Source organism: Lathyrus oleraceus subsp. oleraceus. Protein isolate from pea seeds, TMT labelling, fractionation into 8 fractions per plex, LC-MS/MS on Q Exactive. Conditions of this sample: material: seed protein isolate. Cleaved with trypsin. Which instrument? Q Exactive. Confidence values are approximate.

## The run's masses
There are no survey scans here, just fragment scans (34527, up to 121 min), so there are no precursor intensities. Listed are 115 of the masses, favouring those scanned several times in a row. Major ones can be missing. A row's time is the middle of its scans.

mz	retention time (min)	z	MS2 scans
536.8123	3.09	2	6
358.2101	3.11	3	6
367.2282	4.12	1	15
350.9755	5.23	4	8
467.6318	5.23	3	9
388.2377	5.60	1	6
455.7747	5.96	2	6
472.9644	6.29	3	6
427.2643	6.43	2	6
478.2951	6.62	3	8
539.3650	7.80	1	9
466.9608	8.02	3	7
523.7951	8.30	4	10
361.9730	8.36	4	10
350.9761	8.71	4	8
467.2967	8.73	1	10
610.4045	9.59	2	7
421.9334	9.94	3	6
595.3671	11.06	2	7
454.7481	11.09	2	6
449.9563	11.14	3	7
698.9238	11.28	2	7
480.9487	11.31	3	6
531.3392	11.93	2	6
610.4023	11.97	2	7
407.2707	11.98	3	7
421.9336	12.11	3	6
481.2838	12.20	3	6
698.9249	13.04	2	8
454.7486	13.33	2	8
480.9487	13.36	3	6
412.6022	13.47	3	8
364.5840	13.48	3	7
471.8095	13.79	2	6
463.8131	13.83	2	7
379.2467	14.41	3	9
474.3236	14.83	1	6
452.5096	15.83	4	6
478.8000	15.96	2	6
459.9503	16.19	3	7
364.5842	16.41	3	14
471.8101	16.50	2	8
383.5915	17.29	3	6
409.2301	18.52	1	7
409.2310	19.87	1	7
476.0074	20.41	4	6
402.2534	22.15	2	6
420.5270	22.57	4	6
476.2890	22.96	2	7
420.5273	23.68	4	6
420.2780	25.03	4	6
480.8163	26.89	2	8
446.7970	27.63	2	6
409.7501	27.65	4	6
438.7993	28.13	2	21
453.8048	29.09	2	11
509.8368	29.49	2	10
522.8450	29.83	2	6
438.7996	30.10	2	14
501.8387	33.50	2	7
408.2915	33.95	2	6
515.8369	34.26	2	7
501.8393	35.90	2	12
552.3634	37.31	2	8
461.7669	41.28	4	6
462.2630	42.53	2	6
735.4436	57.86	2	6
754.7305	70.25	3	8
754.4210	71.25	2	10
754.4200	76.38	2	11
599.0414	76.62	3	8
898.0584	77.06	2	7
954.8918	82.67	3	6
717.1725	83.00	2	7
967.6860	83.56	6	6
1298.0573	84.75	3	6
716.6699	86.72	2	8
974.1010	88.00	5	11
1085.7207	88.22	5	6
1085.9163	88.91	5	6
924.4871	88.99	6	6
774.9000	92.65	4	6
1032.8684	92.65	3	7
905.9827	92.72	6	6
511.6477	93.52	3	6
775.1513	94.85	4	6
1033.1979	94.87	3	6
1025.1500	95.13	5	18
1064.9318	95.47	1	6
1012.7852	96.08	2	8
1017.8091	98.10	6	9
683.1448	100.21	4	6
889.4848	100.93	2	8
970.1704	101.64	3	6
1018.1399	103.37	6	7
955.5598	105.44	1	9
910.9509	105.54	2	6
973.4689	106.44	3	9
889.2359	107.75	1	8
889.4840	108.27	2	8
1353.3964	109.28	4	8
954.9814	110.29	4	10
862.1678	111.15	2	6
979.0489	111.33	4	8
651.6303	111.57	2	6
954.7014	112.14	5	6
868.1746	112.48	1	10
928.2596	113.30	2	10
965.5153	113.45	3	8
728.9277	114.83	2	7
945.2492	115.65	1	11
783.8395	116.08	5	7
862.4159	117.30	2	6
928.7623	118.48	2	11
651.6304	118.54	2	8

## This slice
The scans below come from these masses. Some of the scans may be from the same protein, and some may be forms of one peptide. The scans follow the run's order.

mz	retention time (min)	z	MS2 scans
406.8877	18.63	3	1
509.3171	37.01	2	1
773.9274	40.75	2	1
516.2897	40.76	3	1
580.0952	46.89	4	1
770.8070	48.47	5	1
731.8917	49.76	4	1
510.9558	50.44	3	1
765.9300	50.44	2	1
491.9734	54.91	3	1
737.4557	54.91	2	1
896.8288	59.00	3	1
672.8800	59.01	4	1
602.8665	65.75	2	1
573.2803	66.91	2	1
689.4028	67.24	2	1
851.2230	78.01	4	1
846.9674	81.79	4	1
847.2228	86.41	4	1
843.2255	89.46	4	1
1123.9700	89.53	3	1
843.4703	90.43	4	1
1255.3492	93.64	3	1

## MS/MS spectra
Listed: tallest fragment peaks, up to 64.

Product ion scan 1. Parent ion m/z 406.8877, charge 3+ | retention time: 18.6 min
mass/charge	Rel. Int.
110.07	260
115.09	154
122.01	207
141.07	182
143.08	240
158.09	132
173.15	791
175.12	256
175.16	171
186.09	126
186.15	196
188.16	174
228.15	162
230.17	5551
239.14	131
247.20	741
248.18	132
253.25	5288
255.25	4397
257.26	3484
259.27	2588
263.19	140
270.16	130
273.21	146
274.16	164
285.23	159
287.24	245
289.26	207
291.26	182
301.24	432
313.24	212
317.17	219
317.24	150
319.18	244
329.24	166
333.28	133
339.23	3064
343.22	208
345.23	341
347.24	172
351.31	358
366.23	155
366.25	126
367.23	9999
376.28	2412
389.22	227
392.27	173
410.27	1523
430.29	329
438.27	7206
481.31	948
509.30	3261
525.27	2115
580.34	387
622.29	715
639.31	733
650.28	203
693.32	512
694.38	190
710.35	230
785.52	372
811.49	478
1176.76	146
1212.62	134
Best candidate: [+229.1629]-HAAANC[+45.9877]K[+229.1629] - probable, 90%
Matched peaks: y1 +K[+229.1629] (376.28) | y2 +C[+45.9877] (525.27) | y3 +N (639.31) | y4 +A (710.35) | b1 +[+229.1629]-H (367.23) | b2 +A (438.27) | b3 +A (509.30) | b4 +A (580.34) | b5 +N (694.38) | y3-NH3 (622.29) | y4-NH3 (693.32) | a1 (339.23) | a2 (410.27) | a3 (481.31) | int AA-CO (115.09) | int AA (143.08) | int AN (186.09) | imm H (110.07) | tag ion (230.17)

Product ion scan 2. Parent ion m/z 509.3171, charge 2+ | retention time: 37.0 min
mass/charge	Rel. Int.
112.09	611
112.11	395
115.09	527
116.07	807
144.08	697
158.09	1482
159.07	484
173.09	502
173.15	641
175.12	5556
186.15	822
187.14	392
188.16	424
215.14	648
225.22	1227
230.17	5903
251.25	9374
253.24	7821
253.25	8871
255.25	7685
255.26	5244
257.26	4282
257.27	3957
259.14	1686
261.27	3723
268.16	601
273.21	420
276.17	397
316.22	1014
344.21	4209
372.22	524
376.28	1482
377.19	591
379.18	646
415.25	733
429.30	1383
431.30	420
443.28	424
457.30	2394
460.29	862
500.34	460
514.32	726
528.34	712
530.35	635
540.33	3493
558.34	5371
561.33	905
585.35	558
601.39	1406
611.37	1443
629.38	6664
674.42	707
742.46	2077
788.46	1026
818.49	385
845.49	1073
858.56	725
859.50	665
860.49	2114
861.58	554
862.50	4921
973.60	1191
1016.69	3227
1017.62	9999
Best candidate: (tmt)-NITALTR - confident, 99%
Matched peaks: y1 +R (175.12) | y2 +T (276.17) | y4 +AL (460.29) | y5 +T (561.33) | y6 +I (674.42) | b1 +(tmt)-N (344.21) | b2 +I (457.30) | b3 +T (558.34) | b4 +A (629.38) | b5 +L (742.46) | y1-NH3 (158.09) | y2-NH3 (259.14) | y3-NH3 (372.22) | b3-H2O (540.33) | b4-H2O (611.37) | a1 (316.22) | a2 (429.30) | a3 (530.35) | a4 (601.39) | prec (1017.62) | imm R-NH3 (112.09) | tag ion (230.17)

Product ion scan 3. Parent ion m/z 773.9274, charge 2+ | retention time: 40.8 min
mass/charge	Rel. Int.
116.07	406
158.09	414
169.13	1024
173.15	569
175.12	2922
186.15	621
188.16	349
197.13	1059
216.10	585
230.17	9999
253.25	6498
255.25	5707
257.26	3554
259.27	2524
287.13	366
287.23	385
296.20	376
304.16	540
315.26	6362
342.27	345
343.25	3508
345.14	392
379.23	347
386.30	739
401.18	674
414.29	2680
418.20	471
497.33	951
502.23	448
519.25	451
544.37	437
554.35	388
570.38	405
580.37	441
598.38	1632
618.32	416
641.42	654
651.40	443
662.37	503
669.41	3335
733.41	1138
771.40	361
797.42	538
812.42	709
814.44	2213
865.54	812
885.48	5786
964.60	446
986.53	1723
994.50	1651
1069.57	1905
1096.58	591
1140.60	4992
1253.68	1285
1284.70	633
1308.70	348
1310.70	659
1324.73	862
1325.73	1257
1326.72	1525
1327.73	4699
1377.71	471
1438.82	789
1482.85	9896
Best candidate: (tmt)-IAM(ox)TAPVVTNER - confident, 99%
Matched peaks: y1 +R (175.12) | y2 +E (304.16) | y3 +N (418.20) | y4 +T (519.25) | y5 +V (618.32) | y7 +PV (814.44) | y8 +A (885.48) | y9 +T (986.53) | b1 +(tmt)-I (343.25) | b2 +A (414.29) | b4 +M(ox)T (662.37) | b5 +A (733.41) | y1-NH3 (158.09) | y2-NH3 (287.13) | y3-NH3 (401.18) | y4-NH3 (502.23) | y7-NH3 (797.42) | y10-CH4SO (1069.57) | y11-CH4SO (1140.60) | b3-CH4SO (497.33) | b4-CH4SO (598.38) | b5-CH4SO (669.41) | b7-CH4SO (865.54) | b8-CH4SO (964.60) | a1 (315.26) | a2 (386.30) | int PVV (296.20) | int TNE (345.14) | tag ion (230.17)

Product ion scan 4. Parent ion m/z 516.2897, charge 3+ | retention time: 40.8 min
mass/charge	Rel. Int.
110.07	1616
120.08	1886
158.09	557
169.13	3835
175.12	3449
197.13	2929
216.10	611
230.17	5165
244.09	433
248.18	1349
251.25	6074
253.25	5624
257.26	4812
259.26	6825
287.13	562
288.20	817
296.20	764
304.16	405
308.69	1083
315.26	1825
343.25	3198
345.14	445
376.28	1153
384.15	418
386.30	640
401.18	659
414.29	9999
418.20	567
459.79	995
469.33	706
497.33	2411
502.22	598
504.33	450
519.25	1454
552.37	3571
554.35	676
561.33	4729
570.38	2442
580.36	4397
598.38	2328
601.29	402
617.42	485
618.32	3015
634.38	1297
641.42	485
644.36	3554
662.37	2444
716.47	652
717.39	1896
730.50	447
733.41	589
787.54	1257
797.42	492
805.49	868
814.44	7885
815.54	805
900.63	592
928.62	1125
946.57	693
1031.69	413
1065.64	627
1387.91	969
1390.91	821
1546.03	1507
Same neutral mass as scan 3, in a different charge state and at about the same time. Shared peaks include scan 3's b4, b5, y1, y2, y3, y4, y5 and y7.
Best candidate: (tmt)-IAM(ox)TAPVVTNER - confident, 99%
Matched peaks: y1 +R (175.12) | y2 +E (304.16) | y3 +N (418.20) | y4 +T (519.25) | y5 +V (618.32) | y6 +V (717.39) | y7 +P (814.44) | b1 +(tmt)-I (343.25) | b2 +A (414.29) | b3 +M(ox) (561.33) | b4 +T (662.37) | b5 +A (733.41) | y1-NH3 (158.09) | y2-NH3 (287.13) | y3-NH3 (401.18) | y4-NH3 (502.22) | y5-NH3 (601.29) | y7-NH3 (797.42) | b3-CH4SO (497.33) | b4-CH4SO (598.38) | b4-H2O (644.36) | b9-CH4SO (1065.64) | a1 (315.26) | a2 (386.30) | a4 (634.38) | int PVV (296.20) | int TNE (345.14) | tag ion (230.17)

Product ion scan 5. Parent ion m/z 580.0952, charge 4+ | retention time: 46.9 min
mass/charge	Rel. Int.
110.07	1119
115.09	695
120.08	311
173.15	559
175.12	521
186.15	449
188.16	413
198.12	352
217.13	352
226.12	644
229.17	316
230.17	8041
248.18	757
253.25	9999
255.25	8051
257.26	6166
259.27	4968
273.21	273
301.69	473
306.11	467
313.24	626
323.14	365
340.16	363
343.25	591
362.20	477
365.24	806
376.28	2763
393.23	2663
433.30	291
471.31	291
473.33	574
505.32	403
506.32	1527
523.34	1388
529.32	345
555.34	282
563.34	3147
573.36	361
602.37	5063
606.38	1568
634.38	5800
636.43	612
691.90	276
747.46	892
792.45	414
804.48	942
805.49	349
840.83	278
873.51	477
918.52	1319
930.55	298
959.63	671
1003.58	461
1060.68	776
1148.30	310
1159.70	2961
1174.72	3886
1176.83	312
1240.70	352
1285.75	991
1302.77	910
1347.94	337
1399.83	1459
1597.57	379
Best candidate: (tmt)-YIGALGNPQNTK(tmt)PEK(tmt) - confident, 99%
Matched peaks: y1 +K(tmt) (376.28) | y2 +E (505.32) | y3 +P (602.37) | y3 2+ (301.69) | y4 +K(tmt) (959.63) | y5 +T (1060.68) | y6 +N (1174.72) | y7 +Q (1302.77) | y8 +P (1399.83) | b1 +(tmt)-Y (393.23) | b2 +I (506.32) | b3 +G (563.34) | b4 +A (634.38) | b5 +L (747.46) | b6 +G (804.48) | b7 +N (918.52) | y4-H2O 2+ (471.31) | y7-NH3 (1285.75) | y8-NH3 2+ (691.90) | a1 (365.24) | a4 (606.38) | int NPQ (340.16) | int NTK(tmt)-H2O (555.34) | int NTK(tmt) (573.36) | tag ion (230.17)

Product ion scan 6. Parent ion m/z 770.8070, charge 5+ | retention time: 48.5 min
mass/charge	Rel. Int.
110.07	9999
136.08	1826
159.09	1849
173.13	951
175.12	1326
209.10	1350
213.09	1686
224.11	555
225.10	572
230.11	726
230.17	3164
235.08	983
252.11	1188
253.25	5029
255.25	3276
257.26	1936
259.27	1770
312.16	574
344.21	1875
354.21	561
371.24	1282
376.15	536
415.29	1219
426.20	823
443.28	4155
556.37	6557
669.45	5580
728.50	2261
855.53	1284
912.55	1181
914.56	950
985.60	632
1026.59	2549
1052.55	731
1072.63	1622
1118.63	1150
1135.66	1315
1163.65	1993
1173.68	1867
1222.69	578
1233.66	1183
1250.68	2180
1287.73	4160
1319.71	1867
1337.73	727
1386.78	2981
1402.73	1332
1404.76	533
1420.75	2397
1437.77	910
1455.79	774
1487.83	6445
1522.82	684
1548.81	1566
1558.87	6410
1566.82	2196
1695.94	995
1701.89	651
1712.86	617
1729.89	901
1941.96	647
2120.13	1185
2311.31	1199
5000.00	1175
Best candidate: (tmt)-NVIIWGNHSSTQYPDVNHATVNTSAGEK(tmt)PVR - confident, 99%
Matched peaks: y1 +R (175.12) | y3 +PV (371.24) | y4 +K(tmt) (728.50) | y6 +GE (914.56) | y7 +A (985.60) | y8 +S (1072.63) | y9 +T (1173.68) | y10 +N (1287.73) | y11 +V (1386.78) | y12 +T (1487.83) | y13 +A (1558.87) | y14 +H (1695.94) | b1 +(tmt)-N (344.21) | b2 +V (443.28) | b3 +I (556.37) | b4 +I (669.45) | b5 +W (855.53) | b6 +G (912.55) | b7 +N (1026.59) | b8 +H (1163.65) | b9 +S (1250.68) | b10 +S (1337.73) | b12 +TQ (1566.82) | b13 +Y (1729.89) | b15 +PD (1941.96) | y3-NH3 (354.21) | y18-NH3 2+ (1052.55) | b9-NH3 (1233.66) | b10-H2O (1319.71) | b11-H2O (1420.75) | b12-H2O (1548.81) | b13-NH3 (1712.86) | a2 (415.29) | a8 (1135.66) | a9 (1222.69) | a13 (1701.89) | int HA (209.10) | int PD (213.09) | int NH-CO (224.11) | int HS (225.10) | int TQ (230.11) | int NH (252.11) | int PDV (312.16) | int YPD (376.15) | int PDVN (426.20) | imm H (110.07) | imm Y (136.08) | imm W (159.09) | tag ion (230.17)

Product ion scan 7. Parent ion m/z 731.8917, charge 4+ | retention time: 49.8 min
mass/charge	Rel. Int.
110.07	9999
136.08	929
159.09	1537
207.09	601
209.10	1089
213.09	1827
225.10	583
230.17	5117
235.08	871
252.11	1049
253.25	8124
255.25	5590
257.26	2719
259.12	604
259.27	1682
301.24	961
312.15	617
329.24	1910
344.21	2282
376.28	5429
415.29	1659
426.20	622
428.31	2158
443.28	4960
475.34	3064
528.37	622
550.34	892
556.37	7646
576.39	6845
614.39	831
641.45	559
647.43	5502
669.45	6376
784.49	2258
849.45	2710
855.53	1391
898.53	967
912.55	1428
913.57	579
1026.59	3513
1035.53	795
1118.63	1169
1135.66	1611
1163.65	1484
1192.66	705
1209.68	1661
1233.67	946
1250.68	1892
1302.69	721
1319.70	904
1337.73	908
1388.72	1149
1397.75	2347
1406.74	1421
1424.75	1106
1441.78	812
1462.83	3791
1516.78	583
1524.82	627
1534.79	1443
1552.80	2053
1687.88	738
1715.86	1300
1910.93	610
Best candidate: (tmt)-NVIIWGNHSSSQYPDVNHATVK(tmt) - confident, 99%
Matched peaks: y1 +K(tmt) (376.28) | y2 +V (475.34) | y3 +T (576.39) | y4 +A (647.43) | y5 +H (784.49) | y6 +N (898.53) | y9 +PDV (1209.68) | b1 +(tmt)-N (344.21) | b2 +V (443.28) | b3 +I (556.37) | b4 +I (669.45) | b5 +W (855.53) | b6 +G (912.55) | b7 +N (1026.59) | b8 +H (1163.65) | b9 +S (1250.68) | b10 +S (1337.73) | b11 +S (1424.75) | b12 +Q (1552.80) | b13 +Y (1715.86) | b10-H2O (1319.70) | b11-H2O (1406.74) | b12-H2O (1534.79) | b15-NH3 (1910.93) | a2 (415.29) | a3 (528.37) | a4 (641.45) | a8 (1135.66) | a12 (1524.82) | a13 (1687.88) | int HS-H2O (207.09) | int HA (209.10) | int PD (213.09) | int HS (225.10) | int NH (252.11) | int PDV (312.15) | int PDVN (426.20) | imm H (110.07) | imm Y (136.08) | imm W (159.09) | tag ion (230.17)

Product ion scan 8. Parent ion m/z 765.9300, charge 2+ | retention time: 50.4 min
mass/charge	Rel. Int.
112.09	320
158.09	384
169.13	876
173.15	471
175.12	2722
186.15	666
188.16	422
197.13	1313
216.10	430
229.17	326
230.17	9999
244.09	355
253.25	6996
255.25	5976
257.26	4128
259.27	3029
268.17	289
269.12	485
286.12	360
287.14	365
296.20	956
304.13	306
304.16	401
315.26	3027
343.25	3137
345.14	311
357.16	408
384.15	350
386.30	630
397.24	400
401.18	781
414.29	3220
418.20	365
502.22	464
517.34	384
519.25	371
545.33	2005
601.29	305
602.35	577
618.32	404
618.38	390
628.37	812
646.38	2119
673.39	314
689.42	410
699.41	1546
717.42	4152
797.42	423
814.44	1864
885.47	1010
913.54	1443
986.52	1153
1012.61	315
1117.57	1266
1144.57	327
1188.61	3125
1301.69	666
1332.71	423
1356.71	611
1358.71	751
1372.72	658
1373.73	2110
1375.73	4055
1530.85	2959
Against scan 3, the neutral mass is about 15.99 Da lighter. Recurring here: that scan's y1, y2, y3, y4, y5, y7, y8 and y9. Shifted by that mass: that scan's b4 to 646.38, b5 to 717.42.
Best candidate: (tmt)-IAMTAPVVTNER - confident, 99%
Matched peaks: y1 +R (175.12) | y2 +E (304.16) | y3 +N (418.20) | y4 +T (519.25) | y5 +V (618.32) | y7 +PV (814.44) | y8 +A (885.47) | y9 +T (986.52) | y10 +M (1117.57) | y11 +A (1188.61) | b1 +(tmt)-I (343.25) | b2 +A (414.29) | b3 +M (545.33) | b4 +T (646.38) | b5 +A (717.42) | b7 +PV (913.54) | b8 +V (1012.61) | y1-NH3 (158.09) | y2-NH3 (287.14) | y3-NH3 (401.18) | y4-NH3 (502.22) | y5-NH3 (601.29) | y7-NH3 (797.42) | b4-H2O (628.37) | b5-H2O (699.41) | a1 (315.26) | a2 (386.30) | a3 (517.34) | a4 (618.38) | a5 (689.42) | prec (1530.85) | int PV-CO (169.13) | int PV (197.13) | int TN (216.10) | int NE (244.09) | int APV (268.17) | int AMT-H2O (286.12) | int PVV (296.20) | int AMT (304.13) | int TNE (345.14) | int PVVT (397.24) | imm R-NH3 (112.09) | tag ion (230.17)

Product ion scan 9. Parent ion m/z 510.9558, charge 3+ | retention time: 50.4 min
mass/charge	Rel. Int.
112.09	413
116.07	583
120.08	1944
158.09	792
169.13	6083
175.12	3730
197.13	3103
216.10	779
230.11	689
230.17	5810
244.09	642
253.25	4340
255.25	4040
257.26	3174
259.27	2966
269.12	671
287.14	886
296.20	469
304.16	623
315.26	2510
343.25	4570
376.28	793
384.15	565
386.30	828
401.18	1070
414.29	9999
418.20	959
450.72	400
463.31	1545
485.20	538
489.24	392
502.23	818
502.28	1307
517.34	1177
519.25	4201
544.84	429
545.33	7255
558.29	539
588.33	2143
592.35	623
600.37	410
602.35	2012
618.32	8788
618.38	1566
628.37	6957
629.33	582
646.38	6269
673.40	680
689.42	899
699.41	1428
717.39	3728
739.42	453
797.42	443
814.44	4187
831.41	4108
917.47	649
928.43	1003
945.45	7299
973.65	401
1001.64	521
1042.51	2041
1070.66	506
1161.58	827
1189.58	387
The same neutral mass as scan 8, in a different charge state and at about the same time. The peaks in common include scan 8's b3, b4, y1, y2, y3, y4, y5 and y7.
Best candidate: (tmt)-IAMTAPVVTNER - confident, 99%
Matched peaks: y1 +R (175.12) | y2 +E (304.16) | y3 +N (418.20) | y4 +T (519.25) | y5 +V (618.32) | y6 +V (717.39) | y7 +P (814.44) | b1 +(tmt)-I (343.25) | b2 +A (414.29) | b3 +M (545.33) | b4 +T (646.38) | y1-NH3 (158.09) | y2-NH3 (287.14) | y3-NH3 (401.18) | y4-NH3 (502.23) | y7-NH3 (797.42) | b4-H2O (628.37) | b5-H2O (699.41) | a1 (315.26) | a2 (386.30) | a3 (517.34) | a4 (618.38) | int PV-CO (169.13) | int PV (197.13) | int TN (216.10) | int NE (244.09) | int PVV (296.20) | imm R-NH3 (112.09) | tag ion (230.17)

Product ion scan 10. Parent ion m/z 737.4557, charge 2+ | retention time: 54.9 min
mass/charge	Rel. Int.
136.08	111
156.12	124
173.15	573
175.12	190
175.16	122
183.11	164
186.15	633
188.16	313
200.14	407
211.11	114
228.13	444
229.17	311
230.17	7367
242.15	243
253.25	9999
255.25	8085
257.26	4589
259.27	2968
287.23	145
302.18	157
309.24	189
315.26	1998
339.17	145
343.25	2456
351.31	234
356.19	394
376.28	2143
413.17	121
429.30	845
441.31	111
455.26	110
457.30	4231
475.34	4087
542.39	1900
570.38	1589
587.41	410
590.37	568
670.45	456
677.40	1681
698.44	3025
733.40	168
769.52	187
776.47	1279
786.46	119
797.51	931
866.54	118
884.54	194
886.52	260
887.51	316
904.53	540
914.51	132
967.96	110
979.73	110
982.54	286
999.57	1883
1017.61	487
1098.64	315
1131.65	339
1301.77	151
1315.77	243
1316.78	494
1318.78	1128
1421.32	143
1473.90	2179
Best candidate: (tmt)-LNIQVSDVK(tmt) - confident, 99%
Matched peaks: y1 +K(tmt) (376.28) | y2 +V (475.34) | y3 +D (590.37) | y4 +S (677.40) | y5 +V (776.47) | y6 +Q (904.53) | y7 +I (1017.61) | y8 +N (1131.65) | b1 +(tmt)-L (343.25) | b2 +N (457.30) | b3 +I (570.38) | b4 +Q (698.44) | b5 +V (797.51) | b6 +S (884.54) | b7 +D (999.57) | b8 +V (1098.64) | y6-H2O (886.52) | y6-NH3 (887.51) | b7-NH3 (982.54) | a1 (315.26) | a2 (429.30) | a3 (542.39) | a4 (670.45) | prec (1473.90) | int NI-CO (200.14) | int NI (228.13) | int IQ (242.15) | int NIQ (356.19) | int NIQV (455.26) | tag ion (230.17)

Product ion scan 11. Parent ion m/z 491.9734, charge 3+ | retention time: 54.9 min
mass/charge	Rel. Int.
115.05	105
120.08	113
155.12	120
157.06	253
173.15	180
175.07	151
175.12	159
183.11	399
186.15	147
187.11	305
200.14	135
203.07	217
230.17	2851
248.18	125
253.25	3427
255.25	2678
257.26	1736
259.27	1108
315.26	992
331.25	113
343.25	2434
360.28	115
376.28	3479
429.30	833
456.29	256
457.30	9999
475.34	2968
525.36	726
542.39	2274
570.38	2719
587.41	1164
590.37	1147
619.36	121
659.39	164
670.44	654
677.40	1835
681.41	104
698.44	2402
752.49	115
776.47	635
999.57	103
Same neutral mass as scan 10, in a different charge state and at about the same time. Shared peaks include scan 10's b3, b4, b7, y1, y2, y3, y4 and y5.
Best candidate: (tmt)-LNIQVSDVK(tmt) - confident, 99%
Matched peaks: y1 +K(tmt) (376.28) | y2 +V (475.34) | y3 +D (590.37) | y4 +S (677.40) | y5 +V (776.47) | b1 +(tmt)-L (343.25) | b2 +N (457.30) | b3 +I (570.38) | b4 +Q (698.44) | b7 +VSD (999.57) | y4-H2O (659.39) | b4-NH3 (681.41) | a1 (315.26) | a2 (429.30) | a3 (542.39) | a4 (670.44) | int SD-CO (175.07) | int VS (187.11) | int SD (203.07) | tag ion (230.17)

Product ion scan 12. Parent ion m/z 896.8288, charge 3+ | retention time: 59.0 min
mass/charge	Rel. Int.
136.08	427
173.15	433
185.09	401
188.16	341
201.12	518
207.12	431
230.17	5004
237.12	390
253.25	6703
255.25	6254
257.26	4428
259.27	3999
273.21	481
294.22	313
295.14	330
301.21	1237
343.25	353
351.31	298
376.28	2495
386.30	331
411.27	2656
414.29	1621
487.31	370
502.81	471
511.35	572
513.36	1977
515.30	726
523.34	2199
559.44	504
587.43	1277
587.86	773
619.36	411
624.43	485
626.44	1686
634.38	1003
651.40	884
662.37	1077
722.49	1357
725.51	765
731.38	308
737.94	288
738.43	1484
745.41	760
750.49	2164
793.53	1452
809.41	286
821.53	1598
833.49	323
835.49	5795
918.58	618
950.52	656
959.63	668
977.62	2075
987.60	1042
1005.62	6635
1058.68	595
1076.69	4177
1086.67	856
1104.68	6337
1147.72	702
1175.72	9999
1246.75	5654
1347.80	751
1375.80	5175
Best candidate: (tmt)-K(tmt)YAPSVAAEVTYDPSQFK(tmt) - probable, 90%
Matched peaks: y1 +K(tmt) (376.28) | y2 +F (523.34) | y3 +Q (651.40) | y4 +S (738.43) | y5 +P (835.49) | y6 +D (950.52) | b1 +(tmt)-K(tmt) (587.43) | b1 2+ (294.22) | b2 +Y (750.49) | b3 +A (821.53) | b3 2+ (411.27) | b4 +P (918.58) | b5 +S (1005.62) | b6 +V (1104.68) | b7 +A (1175.72) | b8 +A (1246.75) | b9 +E (1375.80) | b10 2+ +V (737.94) | y3-NH3 (634.38) | b5-H2O (987.60) | b6-H2O (1086.67) | a1 (559.44) | a2 (722.49) | a3 (793.53) | a5 (977.62) | a6 (1076.69) | a7 (1147.72) | a9 (1347.80) | int PS (185.09) | int VT (201.12) | imm Y (136.08) | tag ion (230.17)

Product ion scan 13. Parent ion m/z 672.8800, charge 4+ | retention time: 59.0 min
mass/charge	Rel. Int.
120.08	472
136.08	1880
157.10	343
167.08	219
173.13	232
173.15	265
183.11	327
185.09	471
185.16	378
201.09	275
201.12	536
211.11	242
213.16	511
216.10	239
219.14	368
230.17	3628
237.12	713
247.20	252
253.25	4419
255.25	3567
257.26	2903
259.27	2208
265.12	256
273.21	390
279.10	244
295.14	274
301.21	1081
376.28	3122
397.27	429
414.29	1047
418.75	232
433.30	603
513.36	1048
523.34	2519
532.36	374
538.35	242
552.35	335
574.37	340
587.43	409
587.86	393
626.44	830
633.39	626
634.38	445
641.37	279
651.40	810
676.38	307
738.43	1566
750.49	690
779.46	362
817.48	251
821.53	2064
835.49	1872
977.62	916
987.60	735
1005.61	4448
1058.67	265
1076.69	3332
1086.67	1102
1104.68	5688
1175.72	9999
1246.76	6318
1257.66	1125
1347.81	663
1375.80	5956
The same neutral mass as scan 12, in a different charge state and at about the same time. Recurring here: scan 12's b7, b8, b9, y1, y2, y3, y4 and y5.
Best candidate: (tmt)-K(tmt)YAPSVAAEVTYDPSQFK(tmt) - confident, 99%
Matched peaks: y1 +K(tmt) (376.28) | y2 +F (523.34) | y3 +Q (651.40) | y4 +S (738.43) | y5 +P (835.49) | b1 +(tmt)-K(tmt) (587.43) | b2 +Y (750.49) | b3 +A (821.53) | b5 +PS (1005.61) | b6 +V (1104.68) | b7 +A (1175.72) | b8 +A (1246.76) | b9 +E (1375.80) | y3-H2O (633.39) | y3-NH3 (634.38) | y5-H2O (817.48) | b5-H2O (987.60) | b6-H2O (1086.67) | b11-H2O 2+ (779.46) | a5 (977.62) | a6 (1076.69) | a9 (1347.81) | int PS-CO (157.10) | int PS-H2O (167.08) | int VT-CO (173.13) | int VT-H2O (183.11) | int PS (185.09) | int AE (201.09) | int VT (201.12) | int SQ (216.10) | int TY-CO (237.12) | int TY (265.12) | int YD (279.10) | imm F (120.08) | imm Y (136.08) | tag ion (230.17)

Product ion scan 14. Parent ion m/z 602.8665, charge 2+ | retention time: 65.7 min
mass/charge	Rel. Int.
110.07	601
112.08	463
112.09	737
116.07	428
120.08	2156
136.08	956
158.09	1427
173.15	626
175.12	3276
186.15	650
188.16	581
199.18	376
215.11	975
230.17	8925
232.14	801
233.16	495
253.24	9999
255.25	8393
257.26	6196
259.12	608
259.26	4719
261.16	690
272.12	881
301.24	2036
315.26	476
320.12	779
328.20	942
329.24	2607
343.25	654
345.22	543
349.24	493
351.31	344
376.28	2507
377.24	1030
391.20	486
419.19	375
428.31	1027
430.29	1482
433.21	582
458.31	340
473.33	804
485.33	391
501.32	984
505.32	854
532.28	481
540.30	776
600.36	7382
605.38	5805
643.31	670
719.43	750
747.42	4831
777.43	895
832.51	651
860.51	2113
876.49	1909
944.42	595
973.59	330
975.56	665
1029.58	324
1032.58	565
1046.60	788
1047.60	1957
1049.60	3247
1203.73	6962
Best candidate: (tmt)-VVGDFLLGR - confident, 99%
Matched peaks: y1 +R (175.12) | y2 +G (232.14) | y3 +L (345.22) | y4 +L (458.31) | y5 +F (605.38) | y7 +GD (777.43) | y8 +V (876.49) | b1 +(tmt)-V (329.24) | b2 +V (428.31) | b3 +G (485.33) | b4 +D (600.36) | b5 +F (747.42) | b6 +L (860.51) | b7 +L (973.59) | y1-NH3 (158.09) | y2-NH3 (215.11) | y3-NH3 (328.20) | a1 (301.24) | a5 (719.43) | a6 (832.51) | int VGD (272.12) | int GDF (320.12) | int VGDF (419.19) | int GDFL (433.21) | imm R-NH3 (112.09) | imm F (120.08) | tag ion (230.17)

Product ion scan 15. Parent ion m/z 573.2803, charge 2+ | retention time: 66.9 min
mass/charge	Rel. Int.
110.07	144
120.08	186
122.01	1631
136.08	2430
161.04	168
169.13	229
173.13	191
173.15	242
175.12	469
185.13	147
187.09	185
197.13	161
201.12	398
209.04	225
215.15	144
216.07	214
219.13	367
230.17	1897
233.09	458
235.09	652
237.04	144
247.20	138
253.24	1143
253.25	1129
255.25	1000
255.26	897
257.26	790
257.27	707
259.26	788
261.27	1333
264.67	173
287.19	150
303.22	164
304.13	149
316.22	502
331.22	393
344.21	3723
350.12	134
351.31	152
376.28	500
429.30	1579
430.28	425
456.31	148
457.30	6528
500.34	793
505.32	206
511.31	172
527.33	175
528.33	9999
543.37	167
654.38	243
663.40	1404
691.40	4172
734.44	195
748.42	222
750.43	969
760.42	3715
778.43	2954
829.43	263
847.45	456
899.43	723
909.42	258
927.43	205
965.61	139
Best candidate: [+229.1629]-NLAYSC[+45.9877]LS - probable, 90%
Matched peaks: y2 +LS (219.13) | b1 +[+229.1629]-N (344.21) | b2 +L (457.30) | b3 +A (528.33) | b4 +Y (691.40) | b5 +S (778.43) | b6 +C[+45.9877] (927.43) | y2-H2O (201.12) | y3-H2O (350.12) | b3-NH3 (511.31) | b5-H2O (760.42) | b6-H2O (909.42) | a1 (316.22) | a2 (429.30) | a3 (500.34) | a4 (663.40) | a5 (750.43) | a6 (899.43) | int LA (185.13) | int SC[+45.9877]-CO (209.04) | int SC[+45.9877] (237.04) | imm Y (136.08) | tag ion (230.17)

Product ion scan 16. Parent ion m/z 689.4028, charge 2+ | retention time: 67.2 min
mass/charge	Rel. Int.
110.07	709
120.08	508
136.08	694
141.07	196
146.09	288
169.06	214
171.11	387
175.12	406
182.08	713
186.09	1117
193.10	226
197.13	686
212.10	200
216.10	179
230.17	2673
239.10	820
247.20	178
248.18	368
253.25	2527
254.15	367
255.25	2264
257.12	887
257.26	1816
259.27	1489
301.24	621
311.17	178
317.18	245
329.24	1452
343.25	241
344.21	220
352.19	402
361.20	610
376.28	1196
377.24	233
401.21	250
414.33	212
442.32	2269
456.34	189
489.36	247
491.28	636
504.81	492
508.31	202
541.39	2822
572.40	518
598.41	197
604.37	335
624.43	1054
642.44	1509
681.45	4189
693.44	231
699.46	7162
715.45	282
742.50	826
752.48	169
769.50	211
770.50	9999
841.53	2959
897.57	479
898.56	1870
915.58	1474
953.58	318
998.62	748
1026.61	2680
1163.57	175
Best candidate: (tmt)-VLVTGAAGQIGY - confident, 99%
Matched peaks: y1 +Y (182.08) | y2 +G (239.10) | y3 +I (352.19) | b1 +(tmt)-V (329.24) | b2 +L (442.32) | b3 +V (541.39) | b4 +T (642.44) | b5 +G (699.46) | b6 +A (770.50) | b7 +A (841.53) | b8 +G (898.56) | b9 +Q (1026.61) | b4-H2O (624.43) | b5-H2O (681.45) | b6-H2O (752.48) | a1 (301.24) | a2 (414.33) | a6 (742.50) | a9 (998.62) | int IG (171.11) | int GQ (186.09) | int AGQ (257.12) | imm Y (136.08) | tag ion (230.17)

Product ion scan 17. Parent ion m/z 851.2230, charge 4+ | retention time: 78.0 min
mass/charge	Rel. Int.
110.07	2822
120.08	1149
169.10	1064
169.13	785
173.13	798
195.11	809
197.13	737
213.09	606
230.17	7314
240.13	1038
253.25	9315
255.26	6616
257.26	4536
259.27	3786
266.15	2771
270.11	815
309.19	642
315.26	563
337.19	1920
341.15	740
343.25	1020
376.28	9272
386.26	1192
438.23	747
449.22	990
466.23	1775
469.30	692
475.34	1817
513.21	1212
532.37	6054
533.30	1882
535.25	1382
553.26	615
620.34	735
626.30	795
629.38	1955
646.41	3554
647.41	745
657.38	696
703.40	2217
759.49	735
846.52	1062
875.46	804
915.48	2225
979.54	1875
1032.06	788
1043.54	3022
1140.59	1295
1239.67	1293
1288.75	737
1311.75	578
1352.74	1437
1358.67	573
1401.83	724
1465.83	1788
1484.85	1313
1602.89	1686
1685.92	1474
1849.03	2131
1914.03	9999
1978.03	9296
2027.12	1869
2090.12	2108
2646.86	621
Best candidate: (tmt)-GVM(ox)LGPDQPVILHM(ox)LDIPPAAESLNGVK(tmt) - confident, 99%
Matched peaks: y1 +K(tmt) (376.28) | y2 +V (475.34) | y3 +G (532.37) | y4 +N (646.41) | y5 +L (759.49) | y6 +S (846.52) | y11 (1311.75) | b2 +(tmt)-GV (386.26) | b3 +M(ox) (533.30) | b5 +LG (703.40) | b7 +PD (915.48) | b8 +Q (1043.54) | b9 +P (1140.59) | b10 +V (1239.67) | b11 +I (1352.74) | b12 +L (1465.83) | b13 +H (1602.89) | b14 2+ +M(ox) (875.46) | b16 +LD (1978.03) | y4-NH3 (629.38) | b3-CH4SO (469.30) | b8-CH4SO (979.54) | b11-CH4SO (1288.75) | b12-CH4SO (1401.83) | b14-CH4SO (1685.92) | b16-CH4SO (1914.03) | b17-CH4SO (2027.12) | int PA (169.10) | int PV-CO (169.13) | int PP (195.11) | int PV (197.13) | int PD (213.09) | int PAA (240.13) | int PPA (266.15) | int GPD (270.11) | int PPAA (337.19) | int PDQ (341.15) | int PPAAE (466.23) | int HM(ox)LD (513.21) | int PPAAES (553.26) | imm H (110.07) | tag ion (230.17)

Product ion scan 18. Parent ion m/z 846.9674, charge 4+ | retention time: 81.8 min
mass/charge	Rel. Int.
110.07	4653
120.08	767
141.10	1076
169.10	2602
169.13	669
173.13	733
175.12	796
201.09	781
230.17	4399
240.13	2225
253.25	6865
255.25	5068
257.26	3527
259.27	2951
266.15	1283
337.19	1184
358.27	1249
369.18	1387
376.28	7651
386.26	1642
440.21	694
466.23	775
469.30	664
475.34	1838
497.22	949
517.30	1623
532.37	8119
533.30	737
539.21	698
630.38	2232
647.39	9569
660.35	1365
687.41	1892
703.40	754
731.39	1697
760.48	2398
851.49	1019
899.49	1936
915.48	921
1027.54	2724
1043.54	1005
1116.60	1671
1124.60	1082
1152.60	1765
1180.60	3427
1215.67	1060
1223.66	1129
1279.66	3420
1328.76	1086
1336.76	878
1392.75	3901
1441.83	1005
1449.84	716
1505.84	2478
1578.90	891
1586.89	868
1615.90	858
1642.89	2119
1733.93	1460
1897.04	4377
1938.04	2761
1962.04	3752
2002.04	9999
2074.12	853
Best candidate: (tmt)-GVMLGPDQH(ox)VILHMLDIAPAAEALN(deam)GVK(tmt) - probable, 90%; or (tmt)-GVMLGP(ox)DQHVILHMLDIAPAAEALN(deam)GVK(tmt) - unlikely, 5%
Matched peaks for the first candidate: y1 +K(tmt) (376.28) | y2 +V (475.34) | y3 +G (532.37) | y4 +N(deam) (647.39) | y5 +L (760.48) | b2 +(tmt)-GV (386.26) | b3 +M (517.30) | b4 +L (630.38) | b5 +G (687.41) | b7 +PD (899.49) | b8 +Q (1027.54) | b9 +H(ox) (1180.60) | b10 +V (1279.66) | b11 +I (1392.75) | b12 +L (1505.84) | b13 +H (1642.89) | b16 +MLD (2002.04) | a2 (358.27) | a9 (1152.60) | int AP-CO (141.10) | int AP (169.10) | int AE (201.09) | int APA (240.13) | int PAAE (369.18) | int PAAEA (440.21) | int HMLD (497.22) | imm H (110.07) | tag ion (230.17)

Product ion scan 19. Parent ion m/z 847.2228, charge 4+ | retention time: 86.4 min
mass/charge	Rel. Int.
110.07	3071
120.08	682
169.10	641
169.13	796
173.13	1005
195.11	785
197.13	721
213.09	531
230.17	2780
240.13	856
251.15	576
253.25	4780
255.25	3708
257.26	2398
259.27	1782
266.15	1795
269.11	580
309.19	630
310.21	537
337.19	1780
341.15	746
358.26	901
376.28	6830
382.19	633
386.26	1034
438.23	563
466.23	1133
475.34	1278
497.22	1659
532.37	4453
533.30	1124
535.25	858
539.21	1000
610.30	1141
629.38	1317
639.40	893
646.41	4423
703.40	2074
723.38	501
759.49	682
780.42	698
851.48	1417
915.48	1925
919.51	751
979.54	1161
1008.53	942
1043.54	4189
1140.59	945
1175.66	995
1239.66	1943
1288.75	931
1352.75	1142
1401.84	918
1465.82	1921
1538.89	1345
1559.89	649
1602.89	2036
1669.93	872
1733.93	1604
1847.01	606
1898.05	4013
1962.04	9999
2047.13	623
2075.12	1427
Compared with scan 17, the neutral mass is about 16.00 Da lighter. Shared peaks include scan 17's b11, b12, b13, y1, y2, y3, y4 and y5. Shifted by that mass: scan 17's b16 to 1962.04.
Best candidate: (tmt)-GVM(ox)LGPDQPVILHMLDIPPAAESLNGVK(tmt) - confident, 99%
Matched peaks: y1 +K(tmt) (376.28) | y2 +V (475.34) | y3 +G (532.37) | y4 +N (646.41) | y5 +L (759.49) | b2 +(tmt)-GV (386.26) | b3 +M(ox) (533.30) | b5 +LG (703.40) | b7 +PD (915.48) | b8 +Q (1043.54) | b9 +P (1140.59) | b10 +V (1239.66) | b11 +I (1352.75) | b12 +L (1465.82) | b13 +H (1602.89) | b14 +M (1733.93) | b15 +L (1847.01) | b16 +D (1962.04) | b17 +I (2075.12) | y4-NH3 (629.38) | b5-CH4SO (639.40) | b7-CH4SO (851.48) | b8-CH4SO (979.54) | b10-CH4SO (1175.66) | b11-CH4SO (1288.75) | b13-CH4SO (1538.89) | b14-CH4SO (1669.93) | b16-CH4SO (1898.05) | a2 (358.26) | a17 (2047.13) | int PA (169.10) | int PV-CO (169.13) | int PP (195.11) | int PV (197.13) | int PD (213.09) | int PAA (240.13) | int LH (251.15) | int PPA (266.15) | int HM (269.11) | int PVI (310.21) | int PPAA (337.19) | int PDQ (341.15) | int LHM (382.19) | int PPAAE (466.23) | int HMLD (497.22) | imm H (110.07) | tag ion (230.17)

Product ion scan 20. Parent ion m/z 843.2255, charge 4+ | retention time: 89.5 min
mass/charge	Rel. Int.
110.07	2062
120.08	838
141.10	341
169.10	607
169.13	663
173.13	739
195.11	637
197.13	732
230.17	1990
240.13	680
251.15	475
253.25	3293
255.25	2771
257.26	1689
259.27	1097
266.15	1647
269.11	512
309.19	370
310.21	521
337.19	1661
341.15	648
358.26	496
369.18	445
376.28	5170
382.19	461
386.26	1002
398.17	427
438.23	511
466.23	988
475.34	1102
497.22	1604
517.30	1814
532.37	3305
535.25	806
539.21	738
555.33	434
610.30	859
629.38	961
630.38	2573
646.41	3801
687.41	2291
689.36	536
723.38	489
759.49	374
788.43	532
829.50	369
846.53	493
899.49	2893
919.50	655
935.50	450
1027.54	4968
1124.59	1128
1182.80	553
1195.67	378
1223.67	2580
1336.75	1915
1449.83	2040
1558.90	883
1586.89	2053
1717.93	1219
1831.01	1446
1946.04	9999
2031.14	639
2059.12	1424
Compared with scan 19, the neutral mass is about 15.99 Da lighter. Recurring here: scan 19's b2, y1, y2, y3, y4 and y5. Shifted by that mass: scan 19's b3 to 517.30, b5 to 687.41, b7 to 899.49, b8 to 1027.54, b9 to 1124.59.
Best candidate: (tmt)-GVMLGPDQPVILHMLDIPPAAESLNGVK(tmt) - confident, 99%
Matched peaks: y1 +K(tmt) (376.28) | y2 +V (475.34) | y3 +G (532.37) | y4 +N (646.41) | y5 +L (759.49) | y6 +S (846.53) | b2 +(tmt)-GV (386.26) | b3 +M (517.30) | b4 +L (630.38) | b5 +G (687.41) | b7 +PD (899.49) | b8 +Q (1027.54) | b9 +P (1124.59) | b10 +V (1223.67) | b11 +I (1336.75) | b12 +L (1449.83) | b13 +H (1586.89) | b14 +M (1717.93) | b15 +L (1831.01) | b16 +D (1946.04) | b17 +I (2059.12) | y4-NH3 (629.38) | y6-NH3 (829.50) | a2 (358.26) | a10 (1195.67) | a13 (1558.90) | a17 (2031.14) | int PA-CO (141.10) | int PA (169.10) | int PV-CO (169.13) | int PP (195.11) | int PV (197.13) | int PAA (240.13) | int LH (251.15) | int PPA (266.15) | int HM (269.11) | int PVI (310.21) | int PPAA (337.19) | int PDQ (341.15) | int PAAE (369.18) | int LHM (382.19) | int GPDQ (398.17) | int PPAAE (466.23) | int HMLD (497.22) | imm H (110.07) | tag ion (230.17)

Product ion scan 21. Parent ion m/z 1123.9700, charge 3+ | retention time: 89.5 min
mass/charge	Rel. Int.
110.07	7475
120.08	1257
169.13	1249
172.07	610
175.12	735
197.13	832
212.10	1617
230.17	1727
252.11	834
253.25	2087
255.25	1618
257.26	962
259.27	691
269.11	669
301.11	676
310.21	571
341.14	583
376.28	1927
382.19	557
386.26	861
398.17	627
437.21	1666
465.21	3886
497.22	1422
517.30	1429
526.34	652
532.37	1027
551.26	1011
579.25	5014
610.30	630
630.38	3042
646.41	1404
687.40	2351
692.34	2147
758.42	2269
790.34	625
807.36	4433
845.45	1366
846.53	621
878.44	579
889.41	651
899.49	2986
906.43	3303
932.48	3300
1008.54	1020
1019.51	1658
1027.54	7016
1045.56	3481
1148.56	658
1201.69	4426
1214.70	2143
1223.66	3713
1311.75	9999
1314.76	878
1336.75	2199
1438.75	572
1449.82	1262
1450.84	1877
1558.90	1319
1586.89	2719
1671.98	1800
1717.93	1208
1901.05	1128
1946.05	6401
Same neutral mass as scan 20, in a different charge state and at about the same time. Recurring here: that scan's b12, b13, b14, b16, y1, y3, y4 and y6.
Best candidate: (tmt)-GVMLGPDQPVILHMLDIPPAAESLNGVK(tmt) - probable, 90%
Matched peaks: y1 +K(tmt) (376.28) | y3 +GV (532.37) | y4 +N (646.41) | y6 +SL (846.53) | y10 (1214.70) | y11 +P (1311.75) | b2 +(tmt)-GV (386.26) | b3 +M (517.30) | b4 +L (630.38) | b5 +G (687.40) | b7 +PD (899.49) | b8 +Q (1027.54) | b10 +PV (1223.66) | b11 +I (1336.75) | b12 +L (1449.82) | b13 +H (1586.89) | b14 +M (1717.93) | b16 +LD (1946.05) | a13 (1558.90) | int PV-CO (169.13) | int NG (172.07) | int PV (197.13) | int HM (269.11) | int PVI (310.21) | int PDQ (341.14) | int LHM (382.19) | int GPDQ (398.17) | int HMLD (497.22) | imm H (110.07) | tag ion (230.17) | b12 13C (1450.84)

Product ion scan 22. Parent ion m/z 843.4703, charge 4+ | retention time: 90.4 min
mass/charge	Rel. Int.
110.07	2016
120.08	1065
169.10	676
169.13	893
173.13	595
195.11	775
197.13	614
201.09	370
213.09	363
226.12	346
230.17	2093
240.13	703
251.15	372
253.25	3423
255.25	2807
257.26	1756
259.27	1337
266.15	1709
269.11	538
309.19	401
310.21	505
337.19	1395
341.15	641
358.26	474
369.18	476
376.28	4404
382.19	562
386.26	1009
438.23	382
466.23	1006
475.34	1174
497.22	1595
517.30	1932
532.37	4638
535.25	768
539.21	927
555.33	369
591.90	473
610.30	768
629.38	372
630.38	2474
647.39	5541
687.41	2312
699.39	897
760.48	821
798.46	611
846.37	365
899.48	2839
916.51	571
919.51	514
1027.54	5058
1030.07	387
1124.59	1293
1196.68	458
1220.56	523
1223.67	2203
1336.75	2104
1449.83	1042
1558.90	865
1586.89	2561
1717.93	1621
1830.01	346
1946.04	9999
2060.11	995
Compared with scan 21, the neutral mass is about 0.96 Da heavier. Recurring here: that scan's b10, b11, b12, b13, b14, b16, y1 and y3.
Best candidate: (tmt)-GVMLGPDQPVILHMLDIPPAAESLN(deam)GVK(tmt) - confident, 99%
Matched peaks: y1 +K(tmt) (376.28) | y2 +V (475.34) | y3 +G (532.37) | y4 +N(deam) (647.39) | y5 +L (760.48) | b2 +(tmt)-GV (386.26) | b3 +M (517.30) | b4 +L (630.38) | b5 +G (687.41) | b7 +PD (899.48) | b8 +Q (1027.54) | b9 +P (1124.59) | b10 +V (1223.67) | b11 +I (1336.75) | b12 +L (1449.83) | b13 +H (1586.89) | b14 +M (1717.93) | b16 +LD (1946.04) | b17 2+ +I (1030.07) | y4-H2O (629.38) | a2 (358.26) | a13 (1558.90) | int PA (169.10) | int PV-CO (169.13) | int PP (195.11) | int PV (197.13) | int AE (201.09) | int PD (213.09) | int QP (226.12) | int PAA (240.13) | int LH (251.15) | int PPA (266.15) | int HM (269.11) | int PVI (310.21) | int PPAA (337.19) | int PDQ (341.15) | int PAAE (369.18) | int LHM (382.19) | int PPAAE (466.23) | int HMLD (497.22) | imm H (110.07) | tag ion (230.17)

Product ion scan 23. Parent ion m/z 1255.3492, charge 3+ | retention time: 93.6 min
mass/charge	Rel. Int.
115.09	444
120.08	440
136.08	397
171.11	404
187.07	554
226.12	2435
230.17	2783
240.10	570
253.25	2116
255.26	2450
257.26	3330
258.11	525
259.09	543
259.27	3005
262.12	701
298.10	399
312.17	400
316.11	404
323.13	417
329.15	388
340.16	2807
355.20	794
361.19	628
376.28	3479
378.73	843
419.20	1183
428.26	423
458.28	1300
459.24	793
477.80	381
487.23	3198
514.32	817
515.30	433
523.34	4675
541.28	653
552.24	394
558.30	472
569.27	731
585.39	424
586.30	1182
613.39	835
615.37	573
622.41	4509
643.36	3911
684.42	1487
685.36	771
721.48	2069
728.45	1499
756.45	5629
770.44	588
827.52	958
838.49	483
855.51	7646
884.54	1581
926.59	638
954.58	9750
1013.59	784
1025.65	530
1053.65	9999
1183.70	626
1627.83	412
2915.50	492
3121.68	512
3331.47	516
Best candidate: unknown

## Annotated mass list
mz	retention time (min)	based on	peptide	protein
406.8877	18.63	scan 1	[+229.1629]-HAAANC[+45.9877]K[+229.1629]	Malate dehydrogenase (A0A9D4W9U4)
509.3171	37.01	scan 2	(tmt)-NITALTR	Malate dehydrogenase (A0A9D4W9U4)
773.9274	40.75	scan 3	(tmt)-IAM(ox)TAPVVTNER	SOUL heme-binding family protein (A0A9D4VYD1)
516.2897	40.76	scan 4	(tmt)-IAM(ox)TAPVVTNER	SOUL heme-binding family protein (A0A9D4VYD1)
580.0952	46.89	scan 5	(tmt)-YIGALGNPQNTK(tmt)PEK(tmt)	SOUL heme-binding family protein (A0A9D4VYD1)
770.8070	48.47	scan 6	(tmt)-NVIIWGNHSSTQYPDVNHATVNTSAGEK(tmt)PVR	Malate dehydrogenase (A0A9D4W9U4)
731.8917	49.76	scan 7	(tmt)-NVIIWGNHSSSQYPDVNHATVK(tmt)	a variant or close relative of Malate dehydrogenase (A0A9D4W9U4)
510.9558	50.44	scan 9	(tmt)-IAMTAPVVTNER	SOUL heme-binding family protein (A0A9D4VYD1)
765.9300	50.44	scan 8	(tmt)-IAMTAPVVTNER	SOUL heme-binding family protein (A0A9D4VYD1)
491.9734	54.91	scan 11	(tmt)-LNIQVSDVK(tmt)	Malate dehydrogenase (A0A9D4W9U4)
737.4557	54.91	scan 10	(tmt)-LNIQVSDVK(tmt)	Malate dehydrogenase (A0A9D4W9U4)
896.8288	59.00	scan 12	(tmt)-K(tmt)YAPSVAAEVTYDPSQFK(tmt)	SOUL heme-binding family protein (A0A9D4VYD1)
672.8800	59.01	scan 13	(tmt)-K(tmt)YAPSVAAEVTYDPSQFK(tmt)	SOUL heme-binding family protein (A0A9D4VYD1)
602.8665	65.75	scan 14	(tmt)-VVGDFLLGR	SOUL heme-binding family protein (A0A9D4VYD1)
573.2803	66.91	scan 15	[+229.1629]-NLAYSC[+45.9877]LS	Malate dehydrogenase (A0A9D4W9U4)
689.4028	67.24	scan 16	(tmt)-VLVTGAAGQIGY	Malate dehydrogenase (A0A9D4W9U4)
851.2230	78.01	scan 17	(tmt)-GVM(ox)LGPDQPVILHM(ox)LDIPPAAESLNGVK(tmt)	Malate dehydrogenase (A0A9D4W9U4)
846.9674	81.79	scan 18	(tmt)-GVMLGPDQH(ox)VILHMLDIAPAAEALN(deam)GVK(tmt) (site uncertain)	a variant or close relative of Malate dehydrogenase (A0A9D4W9U4)
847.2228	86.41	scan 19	(tmt)-GVM(ox)LGPDQPVILHMLDIPPAAESLNGVK(tmt)	Malate dehydrogenase (A0A9D4W9U4)
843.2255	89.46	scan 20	(tmt)-GVMLGPDQPVILHMLDIPPAAESLNGVK(tmt)	Malate dehydrogenase (A0A9D4W9U4)
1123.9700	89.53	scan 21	(tmt)-GVMLGPDQPVILHMLDIPPAAESLNGVK(tmt)	Malate dehydrogenase (A0A9D4W9U4)
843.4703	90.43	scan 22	(tmt)-GVMLGPDQPVILHMLDIPPAAESLN(deam)GVK(tmt)	Malate dehydrogenase (A0A9D4W9U4)
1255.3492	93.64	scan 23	unknown	-

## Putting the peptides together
- Scans 1, 2, 6, 7, 10, 11, 15, 16, 17, 18, 19, 20, 21 and 22: 9 peptides of Malate dehydrogenase (KIW84_063357, A0A9D4W9U4) or of its close relatives.
- Scans 3, 4, 5, 8, 9, 12, 13 and 14: 4 peptides of SOUL heme-binding family protein (KIW84_076631, A0A9D4VYD1). These scans cover residues 58-75, 88-102, 118-129 and 199-207 of its 227 residues.